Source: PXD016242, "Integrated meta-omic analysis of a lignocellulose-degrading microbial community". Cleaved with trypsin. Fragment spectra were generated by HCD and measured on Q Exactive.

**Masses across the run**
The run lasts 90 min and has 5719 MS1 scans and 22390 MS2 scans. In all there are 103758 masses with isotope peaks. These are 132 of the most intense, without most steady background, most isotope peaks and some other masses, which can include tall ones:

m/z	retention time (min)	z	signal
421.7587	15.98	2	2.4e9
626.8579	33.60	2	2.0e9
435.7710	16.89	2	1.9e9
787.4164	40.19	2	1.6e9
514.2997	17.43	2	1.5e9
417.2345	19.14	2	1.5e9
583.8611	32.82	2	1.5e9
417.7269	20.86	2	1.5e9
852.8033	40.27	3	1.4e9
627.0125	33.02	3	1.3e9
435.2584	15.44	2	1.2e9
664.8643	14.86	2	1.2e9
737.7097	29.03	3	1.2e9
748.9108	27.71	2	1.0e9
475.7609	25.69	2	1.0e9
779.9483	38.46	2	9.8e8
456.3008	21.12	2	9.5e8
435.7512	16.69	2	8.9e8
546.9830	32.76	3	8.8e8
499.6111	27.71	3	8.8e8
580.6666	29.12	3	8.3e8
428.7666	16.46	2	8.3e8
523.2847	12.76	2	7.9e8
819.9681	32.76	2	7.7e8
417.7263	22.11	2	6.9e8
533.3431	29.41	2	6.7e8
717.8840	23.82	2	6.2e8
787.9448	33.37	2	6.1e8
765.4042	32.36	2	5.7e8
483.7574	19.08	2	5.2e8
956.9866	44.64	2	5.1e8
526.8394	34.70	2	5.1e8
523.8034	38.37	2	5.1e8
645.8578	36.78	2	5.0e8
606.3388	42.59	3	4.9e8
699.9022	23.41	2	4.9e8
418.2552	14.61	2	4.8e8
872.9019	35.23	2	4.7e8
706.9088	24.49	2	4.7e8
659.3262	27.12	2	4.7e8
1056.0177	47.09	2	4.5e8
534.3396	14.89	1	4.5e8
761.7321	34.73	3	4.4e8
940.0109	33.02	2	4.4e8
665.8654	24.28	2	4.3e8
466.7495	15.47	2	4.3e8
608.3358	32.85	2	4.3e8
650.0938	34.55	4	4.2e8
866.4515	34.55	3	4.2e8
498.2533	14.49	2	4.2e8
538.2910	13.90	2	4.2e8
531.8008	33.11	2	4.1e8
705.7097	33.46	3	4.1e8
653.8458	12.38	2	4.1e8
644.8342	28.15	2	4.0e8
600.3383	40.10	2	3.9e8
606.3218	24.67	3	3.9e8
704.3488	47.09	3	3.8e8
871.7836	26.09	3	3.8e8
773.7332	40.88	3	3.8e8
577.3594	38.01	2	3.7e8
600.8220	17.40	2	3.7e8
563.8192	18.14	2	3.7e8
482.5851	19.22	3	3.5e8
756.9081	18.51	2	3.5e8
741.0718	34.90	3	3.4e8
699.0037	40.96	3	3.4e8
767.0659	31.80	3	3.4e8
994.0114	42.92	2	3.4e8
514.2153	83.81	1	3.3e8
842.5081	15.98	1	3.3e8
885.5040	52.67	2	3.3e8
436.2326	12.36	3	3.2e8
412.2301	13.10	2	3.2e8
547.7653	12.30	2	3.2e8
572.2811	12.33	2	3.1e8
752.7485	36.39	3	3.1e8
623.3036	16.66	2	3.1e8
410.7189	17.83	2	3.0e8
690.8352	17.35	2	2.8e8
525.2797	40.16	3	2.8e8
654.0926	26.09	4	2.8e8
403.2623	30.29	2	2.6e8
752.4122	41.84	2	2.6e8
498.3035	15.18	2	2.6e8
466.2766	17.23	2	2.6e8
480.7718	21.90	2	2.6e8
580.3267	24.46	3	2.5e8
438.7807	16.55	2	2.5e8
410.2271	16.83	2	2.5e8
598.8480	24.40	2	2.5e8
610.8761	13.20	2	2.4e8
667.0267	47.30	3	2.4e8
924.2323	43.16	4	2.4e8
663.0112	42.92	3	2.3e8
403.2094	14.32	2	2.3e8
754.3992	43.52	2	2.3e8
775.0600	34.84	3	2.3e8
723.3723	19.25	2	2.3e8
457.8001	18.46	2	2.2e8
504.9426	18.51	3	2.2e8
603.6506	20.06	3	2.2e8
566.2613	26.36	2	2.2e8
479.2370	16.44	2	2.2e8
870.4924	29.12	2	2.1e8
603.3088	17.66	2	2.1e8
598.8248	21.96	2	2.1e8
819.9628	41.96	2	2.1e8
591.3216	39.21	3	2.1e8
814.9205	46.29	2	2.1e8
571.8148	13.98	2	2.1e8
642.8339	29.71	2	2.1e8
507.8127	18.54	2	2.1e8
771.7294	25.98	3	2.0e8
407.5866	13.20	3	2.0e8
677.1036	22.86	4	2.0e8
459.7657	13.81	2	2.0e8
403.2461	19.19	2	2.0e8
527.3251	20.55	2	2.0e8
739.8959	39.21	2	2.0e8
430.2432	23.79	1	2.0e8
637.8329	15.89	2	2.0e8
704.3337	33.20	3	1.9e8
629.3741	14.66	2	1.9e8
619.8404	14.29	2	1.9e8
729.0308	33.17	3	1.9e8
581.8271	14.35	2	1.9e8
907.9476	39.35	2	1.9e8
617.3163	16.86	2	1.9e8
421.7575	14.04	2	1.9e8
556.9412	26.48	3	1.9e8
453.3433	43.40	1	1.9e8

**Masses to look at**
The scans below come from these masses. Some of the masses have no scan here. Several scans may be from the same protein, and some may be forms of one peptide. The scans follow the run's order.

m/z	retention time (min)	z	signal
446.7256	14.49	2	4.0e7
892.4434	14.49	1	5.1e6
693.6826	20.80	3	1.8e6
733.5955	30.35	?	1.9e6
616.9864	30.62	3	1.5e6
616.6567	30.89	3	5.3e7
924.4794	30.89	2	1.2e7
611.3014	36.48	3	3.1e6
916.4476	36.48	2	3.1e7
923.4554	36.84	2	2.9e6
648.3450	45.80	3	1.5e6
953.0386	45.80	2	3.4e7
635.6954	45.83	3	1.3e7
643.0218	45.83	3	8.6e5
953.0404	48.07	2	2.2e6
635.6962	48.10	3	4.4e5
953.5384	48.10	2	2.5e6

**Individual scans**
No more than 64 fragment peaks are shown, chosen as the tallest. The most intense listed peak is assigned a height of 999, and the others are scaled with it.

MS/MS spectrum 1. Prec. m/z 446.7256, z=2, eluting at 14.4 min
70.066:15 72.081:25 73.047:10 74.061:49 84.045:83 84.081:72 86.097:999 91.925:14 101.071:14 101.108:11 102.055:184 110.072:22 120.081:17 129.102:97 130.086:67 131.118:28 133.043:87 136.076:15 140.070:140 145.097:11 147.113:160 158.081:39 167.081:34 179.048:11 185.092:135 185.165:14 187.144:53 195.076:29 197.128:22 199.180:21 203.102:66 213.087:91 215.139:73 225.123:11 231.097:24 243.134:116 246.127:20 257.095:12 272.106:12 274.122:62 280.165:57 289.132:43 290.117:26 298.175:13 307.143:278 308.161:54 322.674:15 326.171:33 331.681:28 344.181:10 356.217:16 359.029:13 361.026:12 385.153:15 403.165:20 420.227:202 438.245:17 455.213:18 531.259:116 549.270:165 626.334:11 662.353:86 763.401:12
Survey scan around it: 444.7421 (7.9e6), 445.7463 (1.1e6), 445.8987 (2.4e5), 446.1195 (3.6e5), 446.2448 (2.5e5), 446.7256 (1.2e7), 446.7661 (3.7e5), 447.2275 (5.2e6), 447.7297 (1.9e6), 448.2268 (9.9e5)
Assigned peaks: 147.11 y1; 307.14 y2; 420.23 y3; 549.27 y4; 662.35 y5; 331.68 y5^2; 763.40 y6; 231.10 b2; 344.18 b3; 129.10 y1-H2O; 130.09 y1-NH3; 289.13 y2-H2O; 290.12 y2-NH3; 531.26 y4-H2O; 322.67 y5-H2O^2; 213.09 b2-H2O; 326.17 b3-H2O; 455.21 b4-H2O; 102.06 a1; 203.10 a2; 187.14 internal TL-CO; 197.13 internal TL-H2O; 215.14 internal TL; 225.12 internal LE-H2O; 243.13 internal LE; 246.13 internal LC(+57.02)-CO; 274.12 internal LC(+57.02); 356.22 internal LEL; 385.15 internal ELC(+57.02)-H2O; 403.17 internal ELC(+57.02); 74.06 T immonium; 84.05 E-H2O immonium; 84.08 K-NH3 immonium; 86.10 L/I immonium; 101.11 K immonium; 133.04 C(cam) immonium
Sequence: ETLELC(+57.02)K
Certainty: very strong, 99%

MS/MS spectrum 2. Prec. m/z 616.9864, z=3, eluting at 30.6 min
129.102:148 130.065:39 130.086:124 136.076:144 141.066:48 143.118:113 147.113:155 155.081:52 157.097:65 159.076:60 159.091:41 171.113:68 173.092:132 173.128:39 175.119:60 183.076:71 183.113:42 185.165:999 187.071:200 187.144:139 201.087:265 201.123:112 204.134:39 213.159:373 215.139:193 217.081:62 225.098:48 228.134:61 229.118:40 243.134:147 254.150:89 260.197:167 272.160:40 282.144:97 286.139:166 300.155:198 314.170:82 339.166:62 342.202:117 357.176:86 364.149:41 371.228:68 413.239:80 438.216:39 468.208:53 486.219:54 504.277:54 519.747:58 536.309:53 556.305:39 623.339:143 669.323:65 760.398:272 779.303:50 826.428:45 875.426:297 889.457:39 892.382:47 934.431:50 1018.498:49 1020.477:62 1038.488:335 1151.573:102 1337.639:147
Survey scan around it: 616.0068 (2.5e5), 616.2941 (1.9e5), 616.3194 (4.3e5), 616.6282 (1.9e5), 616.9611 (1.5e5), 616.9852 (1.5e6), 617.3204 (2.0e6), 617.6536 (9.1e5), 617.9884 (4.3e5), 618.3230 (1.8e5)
Assigned peaks: 147.11 y1; 260.20 y2; 536.31 y4; 623.34 y5; 760.40 y6; 875.43 y7; 438.22 y7^2; 1038.49 y8; 519.75 y8^2; 1151.57 y9; 1337.64 y11; 669.32 y11^2; 213.16 b2; 342.20 b3; 413.24 b4; 129.10 y1-H2O; 130.09 y1-NH3; 371.23 y3-H2O; 1020.48 y8-H2O; 185.17 a2; 143.12 internal AV-CO; 157.10 internal VG; 159.08 internal GE-CO; 171.11 internal AV; 173.09 internal EA-CO; 183.08 internal EA-H2O; 187.07 internal GE; 201.09 internal EA; 215.14 internal IE-CO; 225.10 internal HS; 228.13 internal AVG; 243.13 internal IE; 282.14 internal EAV-H2O; 286.14 internal VGE; 300.16 internal EAV; 314.17 internal IEA; 357.18 internal EAVG; 364.15 internal SFE; 136.08 Y immonium
Sequence: VIEAVGEIYN(+0.98)HSFELK
Certainty: very strong, 99%

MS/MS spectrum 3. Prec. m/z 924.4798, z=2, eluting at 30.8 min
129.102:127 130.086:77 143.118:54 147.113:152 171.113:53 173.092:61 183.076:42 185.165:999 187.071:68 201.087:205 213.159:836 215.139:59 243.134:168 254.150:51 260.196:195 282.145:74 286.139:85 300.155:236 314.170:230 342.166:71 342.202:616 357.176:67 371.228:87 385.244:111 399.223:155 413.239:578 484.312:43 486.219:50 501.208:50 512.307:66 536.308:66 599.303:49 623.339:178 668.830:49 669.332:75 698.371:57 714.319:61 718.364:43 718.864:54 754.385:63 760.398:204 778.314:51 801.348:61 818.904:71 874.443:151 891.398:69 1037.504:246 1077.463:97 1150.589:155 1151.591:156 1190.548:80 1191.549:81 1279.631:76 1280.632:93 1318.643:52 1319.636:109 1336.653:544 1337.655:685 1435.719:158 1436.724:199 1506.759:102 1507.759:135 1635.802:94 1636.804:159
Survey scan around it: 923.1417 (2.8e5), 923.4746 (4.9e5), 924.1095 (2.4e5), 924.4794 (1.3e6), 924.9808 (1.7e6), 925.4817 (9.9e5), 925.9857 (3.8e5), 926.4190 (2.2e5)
Against scan 2, the neutral mass is about 0.99 Da lighter. Recurring here: scan 2's b2, b3, b4, y1, y2, y4, y5 and y6. Moved by the same mass, divided by the ion's charge: scan 2's y7 to 874.44, y8 to 1037.50, y9 to 1150.59, y11 to 1336.65, y11^2 to 668.83.
Assigned peaks: 147.11 y1; 260.20 y2; 536.31 y4; 623.34 y5; 760.40 y6; 874.44 y7; 1037.50 y8; 1150.59 y9; 1279.63 y10; 1336.65 y11; 668.83 y11^2; 1435.72 y12; 718.36 y12^2; 1506.76 y13; 1635.80 y14; 213.16 b2; 342.20 b3; 413.24 b4; 512.31 b5; 698.37 b7; 129.10 y1-H2O; 130.09 y1-NH3; 371.23 y3-H2O; 1318.64 y11-H2O; 1319.64 y11-NH3; 185.17 a2; 385.24 a4; 484.31 a5; 143.12 internal AV-CO; 171.11 internal AV; 173.09 internal EA-CO; 183.08 internal EA-H2O; 187.07 internal GE; 201.09 internal EA; 215.14 internal IE-CO; 243.13 internal IE; 282.15 internal EAV-H2O; 286.14 internal VGE; 300.16 internal EAV; 314.17 internal IEA; 357.18 internal EAVG; 399.22 internal VGEI; 501.21 internal HSFE; 669.33 y11^2 isotope; 718.86 y12^2 isotope; 1151.59 y9 isotope; 1280.63 y10 isotope; 1337.66 y11 isotope; 1436.72 y12 isotope; 1507.76 y13 isotope; 1636.80 y14 isotope
Sequence: VIEAVGEIYNHSFELK
Certainty: very strong, 99%

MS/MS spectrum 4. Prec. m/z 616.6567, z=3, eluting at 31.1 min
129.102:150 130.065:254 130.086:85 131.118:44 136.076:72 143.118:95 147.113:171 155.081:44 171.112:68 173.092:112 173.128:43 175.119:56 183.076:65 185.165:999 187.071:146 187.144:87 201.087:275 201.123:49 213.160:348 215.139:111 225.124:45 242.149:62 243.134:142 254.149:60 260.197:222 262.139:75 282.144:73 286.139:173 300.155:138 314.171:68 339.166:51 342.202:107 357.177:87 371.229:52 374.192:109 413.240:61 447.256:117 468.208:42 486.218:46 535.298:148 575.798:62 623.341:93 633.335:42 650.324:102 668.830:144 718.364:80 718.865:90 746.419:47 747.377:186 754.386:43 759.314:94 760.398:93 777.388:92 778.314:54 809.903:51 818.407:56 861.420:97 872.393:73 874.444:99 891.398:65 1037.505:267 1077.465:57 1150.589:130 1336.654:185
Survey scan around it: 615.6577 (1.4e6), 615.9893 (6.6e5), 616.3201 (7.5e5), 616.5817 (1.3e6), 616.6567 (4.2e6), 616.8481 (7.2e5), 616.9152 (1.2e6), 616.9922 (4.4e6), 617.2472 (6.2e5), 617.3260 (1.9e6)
The same neutral mass as scan 3, at another charge and at about the same time. Recurring here: that scan's y5, y6, y7, y8, y9, y11, y11^2 and y12^2.
Assigned peaks: 147.11 y1; 260.20 y2; 623.34 y5; 760.40 y6; 874.44 y7; 1037.51 y8; 1150.59 y9; 575.80 y9^2; 1336.65 y11; 668.83 y11^2; 718.36 y12^2; 818.41 y14^2; 213.16 b2; 342.20 b3; 413.24 b4; 129.10 y1-H2O; 130.09 y1-NH3; 371.23 y3-H2O; 185.17 a2; 143.12 internal AV-CO; 171.11 internal AV; 173.09 internal EA-CO; 183.08 internal EA-H2O; 187.07 internal GE; 201.09 internal EA; 215.14 internal IE-CO; 225.12 internal IE-H2O; 243.13 internal IE; 282.14 internal EAV-H2O; 286.14 internal VGE; 300.16 internal EAV; 314.17 internal IEA; 357.18 internal EAVG; 136.08 Y immonium; 718.87 y12^2 isotope
Sequence: VIEAVGEIYNHSFELK
Certainty: very strong, 99%

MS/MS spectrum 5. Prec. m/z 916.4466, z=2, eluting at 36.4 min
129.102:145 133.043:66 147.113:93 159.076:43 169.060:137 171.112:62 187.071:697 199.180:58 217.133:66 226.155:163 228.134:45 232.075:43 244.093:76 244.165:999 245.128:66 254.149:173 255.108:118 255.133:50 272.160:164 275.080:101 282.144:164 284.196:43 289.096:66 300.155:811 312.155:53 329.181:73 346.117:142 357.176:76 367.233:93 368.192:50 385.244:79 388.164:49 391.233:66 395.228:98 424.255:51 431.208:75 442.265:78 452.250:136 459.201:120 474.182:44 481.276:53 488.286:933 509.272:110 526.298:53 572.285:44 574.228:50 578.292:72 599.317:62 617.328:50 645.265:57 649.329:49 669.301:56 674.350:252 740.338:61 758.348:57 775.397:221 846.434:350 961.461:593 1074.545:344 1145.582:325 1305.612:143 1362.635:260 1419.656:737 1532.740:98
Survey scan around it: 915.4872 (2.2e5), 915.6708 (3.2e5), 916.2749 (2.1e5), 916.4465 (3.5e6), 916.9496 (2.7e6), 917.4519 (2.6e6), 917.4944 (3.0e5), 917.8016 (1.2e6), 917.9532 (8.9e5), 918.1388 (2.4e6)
Assigned peaks: 147.11 y1; 244.17 y2; 391.23 y3; 488.29 y4; 617.33 y5; 674.35 y6; 775.40 y7; 846.43 y8; 961.46 y9; 1074.55 y10; 1145.58 y11; 1305.61 y12; 1362.64 y13; 1419.66 y14; 1532.74 y15; 187.07 b2; 300.16 b3; 758.35 b8; 129.10 y1-H2O; 226.16 y2-H2O; 599.32 y5-H2O; 169.06 b2-H2O; 282.14 b3-H2O; 395.23 b4-H2O; 452.25 b5-H2O; 509.27 b6-H2O; 669.30 b7-H2O; 740.34 b8-H2O; 159.08 a2; 272.16 a3; 171.11 internal GL; 217.13 internal PF-CO; 228.13 internal LGG; 232.08 internal C(+57.02)A; 245.13 internal PF; 275.08 internal GGC(+57.02); 284.20 internal GLL; 289.10 internal GC(+57.02)A; 346.12 internal GGC(+57.02)A; 388.16 internal LGGC(+57.02); 133.04 C(cam) immonium
Sequence: EGLLGGC(+57.02)AIDATGEPFPK
Certainty: very strong, 99%

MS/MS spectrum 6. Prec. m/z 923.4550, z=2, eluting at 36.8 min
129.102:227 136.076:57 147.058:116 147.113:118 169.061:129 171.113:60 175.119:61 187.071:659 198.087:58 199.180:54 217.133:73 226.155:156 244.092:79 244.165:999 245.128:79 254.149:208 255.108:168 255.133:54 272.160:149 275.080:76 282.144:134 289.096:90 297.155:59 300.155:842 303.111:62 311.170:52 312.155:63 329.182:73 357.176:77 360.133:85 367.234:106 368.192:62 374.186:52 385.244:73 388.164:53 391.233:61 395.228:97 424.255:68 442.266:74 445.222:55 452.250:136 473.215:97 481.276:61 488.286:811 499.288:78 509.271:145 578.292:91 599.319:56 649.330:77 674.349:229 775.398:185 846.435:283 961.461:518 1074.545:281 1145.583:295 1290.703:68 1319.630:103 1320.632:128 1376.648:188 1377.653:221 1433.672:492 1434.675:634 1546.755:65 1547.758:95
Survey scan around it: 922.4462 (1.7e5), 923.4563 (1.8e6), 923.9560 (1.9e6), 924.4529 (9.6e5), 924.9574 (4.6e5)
Against scan 5, this peptide measures about 14.02 Da heavier. Shared peaks include scan 5's y3, y4, y6, y7, y8, y9, y10 and y11. Moved by the same mass: that scan's y12 to 1319.63, y13 to 1376.65, y14 to 1433.67, y15 to 1546.76.
Assigned peaks: 147.11 y1; 244.17 y2; 391.23 y3; 488.29 y4; 674.35 y6; 775.40 y7; 846.44 y8; 961.46 y9; 1074.55 y10; 1145.58 y11; 1319.63 y12; 1376.65 y13; 1433.67 y14; 1546.76 y15; 187.07 b2; 300.16 b3; 129.10 y1-H2O; 226.16 y2-H2O; 599.32 y5-H2O; 169.06 b2-H2O; 282.14 b3-H2O; 395.23 b4-H2O; 452.25 b5-H2O; 509.27 b6-H2O; 272.16 a3; 171.11 internal GL; 217.13 internal PF-CO; 245.13 internal PF; 289.10 internal GGC(+71.04); 303.11 internal GC(+71.04)A; 360.13 internal GGC(+71.04)A; 1320.63 y12 isotope; 1377.65 y13 isotope; 1434.68 y14 isotope; 1547.76 y15 isotope
Sequence: EGLLGGC(+71.04)AIDATGEPFPK
Certainty: strong, 90%

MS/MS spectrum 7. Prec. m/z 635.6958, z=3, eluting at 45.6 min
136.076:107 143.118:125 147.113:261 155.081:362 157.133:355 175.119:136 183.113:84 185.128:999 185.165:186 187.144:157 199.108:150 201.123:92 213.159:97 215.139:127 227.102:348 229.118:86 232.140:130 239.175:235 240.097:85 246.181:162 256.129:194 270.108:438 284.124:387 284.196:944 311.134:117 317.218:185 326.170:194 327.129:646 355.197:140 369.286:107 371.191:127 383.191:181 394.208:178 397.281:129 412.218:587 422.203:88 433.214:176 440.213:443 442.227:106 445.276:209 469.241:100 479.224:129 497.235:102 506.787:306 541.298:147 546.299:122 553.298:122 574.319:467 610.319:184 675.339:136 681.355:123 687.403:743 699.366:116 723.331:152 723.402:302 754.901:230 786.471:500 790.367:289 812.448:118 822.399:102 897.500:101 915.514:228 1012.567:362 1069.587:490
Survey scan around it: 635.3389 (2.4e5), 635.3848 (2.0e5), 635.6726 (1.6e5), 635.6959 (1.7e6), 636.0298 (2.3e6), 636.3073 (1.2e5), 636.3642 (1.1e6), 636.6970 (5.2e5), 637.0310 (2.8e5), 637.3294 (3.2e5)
Assigned peaks: 147.11 y1; 246.18 y2; 317.22 y3; 445.28 y4; 574.32 y5; 687.40 y6; 786.47 y7; 915.51 y8; 1012.57 y9; 506.79 y9^2; 1069.59 y10; 754.90 y15^2; 541.30 y16^3; 185.13 b2; 284.20 b3; 397.28 b4; 723.40 b8; 897.50 y8-H2O; 157.13 a2; 369.29 a4; 155.08 internal PG; 185.17 internal VL-CO; 199.11 internal PE-CO; 201.12 internal EV-CO; 213.16 internal VL; 227.10 internal PE; 229.12 internal EV; 270.11 internal PGD; 284.12 internal GPE; 326.17 internal PEV; 327.13 internal PGDG; 371.19 internal IEQ; 383.19 internal LPGD; 440.21 internal PGDGI; 442.23 internal IEQA; 497.24 internal PGDGIG
Sequence: IAVLPGDGIGPEVIEQAVK
Certainty: very strong, 99%

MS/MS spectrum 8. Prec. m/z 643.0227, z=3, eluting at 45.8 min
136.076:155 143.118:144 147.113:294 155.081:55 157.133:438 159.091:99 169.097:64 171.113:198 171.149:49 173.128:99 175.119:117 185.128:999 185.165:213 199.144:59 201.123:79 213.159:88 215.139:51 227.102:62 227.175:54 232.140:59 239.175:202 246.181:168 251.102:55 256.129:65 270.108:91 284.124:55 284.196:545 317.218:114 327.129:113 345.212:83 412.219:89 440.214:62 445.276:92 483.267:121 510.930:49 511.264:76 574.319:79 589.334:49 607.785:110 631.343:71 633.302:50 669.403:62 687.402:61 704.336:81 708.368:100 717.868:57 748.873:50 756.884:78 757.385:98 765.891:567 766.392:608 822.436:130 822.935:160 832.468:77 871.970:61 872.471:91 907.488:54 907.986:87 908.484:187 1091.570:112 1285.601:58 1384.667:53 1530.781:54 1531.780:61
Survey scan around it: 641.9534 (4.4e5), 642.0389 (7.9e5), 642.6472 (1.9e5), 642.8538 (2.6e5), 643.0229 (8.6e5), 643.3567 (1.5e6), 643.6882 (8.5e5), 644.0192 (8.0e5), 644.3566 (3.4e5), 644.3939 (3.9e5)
Against scan 7, the neutral mass is about 21.98 Da heavier. Shared peaks include scan 7's b2, b3, y1, y2, y3, y4, y5 and y6. Shifted by that mass, divided by the ion's charge: scan 7's y10 to 1091.57, y15^2 to 765.89.
Assigned peaks: 147.11 y1; 246.18 y2; 317.22 y3; 445.28 y4; 574.32 y5; 687.40 y6; 1091.57 y10; 631.34 y12^2; 1530.78 y15; 765.89 y15^2; 822.44 y16^2; 871.97 y17^2; 907.49 y18^2; 185.13 b2; 284.20 b3; 756.88 y15-H2O^2; 757.39 y15-NH3^2; 157.13 a2; 143.12 internal AV-CO; 155.08 internal PG; 171.11 internal AV; 185.17 internal VL-CO; 213.16 internal VL; 251.10 internal E(+21.98)V; 270.11 internal PGD; 327.13 internal PGDG; 440.21 internal PGDGI; 766.39 y15^2 isotope; 822.94 y16^2 isotope; 872.47 y17^2 isotope; 907.99 y18^2 isotope; 908.48 y18^2 2nd isotope; 1531.78 y15 isotope
Sequence: IAVLPGDGIGPEVIEQAVK with a sodium ion in place of a proton (+21.982 Da) (unlocalised)
Certainty: strong, 90%

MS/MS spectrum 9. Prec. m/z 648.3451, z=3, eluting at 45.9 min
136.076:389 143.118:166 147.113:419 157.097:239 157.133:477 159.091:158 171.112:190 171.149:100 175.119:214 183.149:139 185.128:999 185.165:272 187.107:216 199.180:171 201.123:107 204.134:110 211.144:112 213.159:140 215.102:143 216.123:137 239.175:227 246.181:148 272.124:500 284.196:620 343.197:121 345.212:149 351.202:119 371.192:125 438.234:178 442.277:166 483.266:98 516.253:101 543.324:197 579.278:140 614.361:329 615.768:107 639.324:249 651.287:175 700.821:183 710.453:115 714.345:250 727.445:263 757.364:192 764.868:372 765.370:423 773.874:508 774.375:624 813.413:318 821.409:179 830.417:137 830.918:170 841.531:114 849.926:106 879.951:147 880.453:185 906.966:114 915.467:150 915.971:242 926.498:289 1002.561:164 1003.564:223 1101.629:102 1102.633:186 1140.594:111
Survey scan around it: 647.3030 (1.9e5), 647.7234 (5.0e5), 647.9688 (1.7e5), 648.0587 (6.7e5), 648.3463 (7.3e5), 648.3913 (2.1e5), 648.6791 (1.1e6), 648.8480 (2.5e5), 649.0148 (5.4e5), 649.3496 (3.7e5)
Assigned peaks: 147.11 y1; 246.18 y2; 773.87 y15^2; 830.42 y16^2; 879.95 y17^2; 915.47 y18^2; 185.13 b2; 284.20 b3; 764.87 y15-H2O^2; 821.41 y16-H2O^2; 157.13 a2; 371.19 internal IEQ; 765.37 y15-H2O^2 isotope; 774.38 y15^2 isotope; 830.92 y16^2 isotope; 880.45 y17^2 isotope; 915.97 y18^2 isotope
Sequence: IAVLPGDGIGPEVIEQAVK + a calcium ion in place of two protons (+37.947 Da) (site open)
Certainty: weak, 40%

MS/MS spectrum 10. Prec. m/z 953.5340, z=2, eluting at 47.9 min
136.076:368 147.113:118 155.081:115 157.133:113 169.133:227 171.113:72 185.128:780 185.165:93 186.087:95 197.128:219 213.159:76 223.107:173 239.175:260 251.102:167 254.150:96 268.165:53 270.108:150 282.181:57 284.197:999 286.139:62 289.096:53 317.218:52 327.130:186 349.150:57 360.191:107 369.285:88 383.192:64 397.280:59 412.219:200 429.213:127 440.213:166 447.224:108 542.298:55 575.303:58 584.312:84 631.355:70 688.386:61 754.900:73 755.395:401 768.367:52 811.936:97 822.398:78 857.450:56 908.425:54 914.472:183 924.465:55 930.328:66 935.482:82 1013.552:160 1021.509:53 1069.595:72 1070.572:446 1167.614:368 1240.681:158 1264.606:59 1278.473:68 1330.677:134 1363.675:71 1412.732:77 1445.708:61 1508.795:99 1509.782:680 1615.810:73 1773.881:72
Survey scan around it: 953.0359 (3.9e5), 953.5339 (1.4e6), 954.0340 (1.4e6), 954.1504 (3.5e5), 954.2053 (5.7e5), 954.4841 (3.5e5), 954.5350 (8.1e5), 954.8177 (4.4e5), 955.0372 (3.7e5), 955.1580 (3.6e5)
Relative to scan 7, this peptide measures about 0.99 Da heavier. Recurring here: that scan's b2, b3, b4, y1 and y3. Shifted by that mass, divided by the ion's charge: scan 7's y5 to 575.30, y6 to 688.39, y9 to 1013.55, y10 to 1070.57, y15^2 to 755.40.
Assigned peaks: 147.11 y1; 317.22 y3; 575.30 y5; 688.39 y6; 1013.55 y9; 1070.57 y10; 1240.68 y12; 1412.73 y14; 1509.78 y15; 755.40 y15^2; 811.94 y16^2; 185.13 b2; 284.20 b3; 397.28 b4; 157.13 a2; 369.29 a4; 155.08 internal PG; 171.11 internal AV; 185.17 internal VL-CO; 213.16 internal VL; 268.17 internal LPG; 270.11 internal PGD; 286.14 internal DGI; 327.13 internal PGDG; 383.19 internal LPGD; 440.21 internal PGDGI
Sequence: IAVLPGDGIGPEVIEQ(+0.98)AVK
Certainty: very strong, 98%

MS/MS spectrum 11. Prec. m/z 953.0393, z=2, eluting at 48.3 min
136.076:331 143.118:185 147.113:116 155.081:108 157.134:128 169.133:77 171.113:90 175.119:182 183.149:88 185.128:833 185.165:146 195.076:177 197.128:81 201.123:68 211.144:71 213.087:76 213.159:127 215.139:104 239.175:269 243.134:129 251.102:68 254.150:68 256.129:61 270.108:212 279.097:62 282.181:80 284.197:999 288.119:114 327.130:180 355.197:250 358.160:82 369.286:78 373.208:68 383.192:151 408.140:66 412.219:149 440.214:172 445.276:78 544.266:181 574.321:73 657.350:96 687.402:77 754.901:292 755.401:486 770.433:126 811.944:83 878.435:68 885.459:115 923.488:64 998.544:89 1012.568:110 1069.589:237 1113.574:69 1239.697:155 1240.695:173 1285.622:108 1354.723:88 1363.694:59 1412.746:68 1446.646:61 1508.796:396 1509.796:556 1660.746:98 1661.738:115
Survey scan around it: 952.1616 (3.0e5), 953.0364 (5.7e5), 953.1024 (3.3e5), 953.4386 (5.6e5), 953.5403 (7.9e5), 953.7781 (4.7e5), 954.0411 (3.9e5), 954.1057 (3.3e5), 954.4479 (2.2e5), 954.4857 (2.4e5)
Same neutral mass as scan 7, at another charge, but 3 min later. Shared peaks include that scan's b3, y1, y4, y5, y6, y9, y10 and y15^2.
Assigned peaks: 147.11 y1; 445.28 y4; 574.32 y5; 687.40 y6; 1012.57 y9; 1069.59 y10; 1239.70 y12; 1354.72 y13; 1508.80 y15; 754.90 y15^2; 185.13 b2; 284.20 b3; 157.13 a2; 270.11 internal PGD; 327.13 internal PGDG; 383.19 internal LPGD; 440.21 internal PGDGI; 755.40 y15^2 isotope; 1240.70 y12 isotope; 1509.80 y15 isotope
Sequence: IAVLPGDGIGPEVIEQAVK
Certainty: very strong, 99%
Another precursor seems to contribute: ETGILEDYYITNC(+57.02)GDDIDLIMTHR (3+, m/z 953.11): 175.12 y1; 288.12 b3; 544.27 y4; 657.35 y5; 770.43 y6; 885.46 y7; 998.54 y8; 1113.57 y9; 1285.62 y11; 1660.75 y14

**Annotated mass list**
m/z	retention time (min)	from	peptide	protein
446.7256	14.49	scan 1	ETLELC(+57.02)K	leuB
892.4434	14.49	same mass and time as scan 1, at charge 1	ETLELC(+57.02)K	leuB
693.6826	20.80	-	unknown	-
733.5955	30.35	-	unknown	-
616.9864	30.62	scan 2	VIEAVGEIYN(+0.98)HSFELK	leuB
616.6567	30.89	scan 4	VIEAVGEIYNHSFELK	leuB
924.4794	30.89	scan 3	VIEAVGEIYNHSFELK	leuB
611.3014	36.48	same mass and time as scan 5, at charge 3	EGLLGGC(+57.02)AIDATGEPFPK	leuB
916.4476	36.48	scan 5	EGLLGGC(+57.02)AIDATGEPFPK	leuB
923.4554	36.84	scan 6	EGLLGGC(+71.04)AIDATGEPFPK	leuB
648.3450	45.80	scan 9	IAVLPGDGIGPEVIEQAVK and a calcium ion in place of two protons (+37.947 Da), position not fixed by the fragments (only a guess)	leuB, if the peptide is right
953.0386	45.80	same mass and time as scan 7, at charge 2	IAVLPGDGIGPEVIEQAVK	leuB
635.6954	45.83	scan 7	IAVLPGDGIGPEVIEQAVK	leuB
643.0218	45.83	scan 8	IAVLPGDGIGPEVIEQAVK with a sodium ion in place of a proton (+21.982 Da) (unlocalised)	leuB
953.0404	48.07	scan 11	IAVLPGDGIGPEVIEQAVK	leuB
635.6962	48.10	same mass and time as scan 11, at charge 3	IAVLPGDGIGPEVIEQAVK	leuB
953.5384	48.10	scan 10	IAVLPGDGIGPEVIEQ(+0.98)AVK	leuB

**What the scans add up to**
- Scans 1, 2, 3, 4, 5, 6, 7, 8, 10 and 11: 4 peptides of 3-isopropylmalate dehydrogenase (leuB, A3DHI2, Acetivibrio thermocellus). These scans cover residues 6-65 of its 362 residues. Scan 9 may belong here too.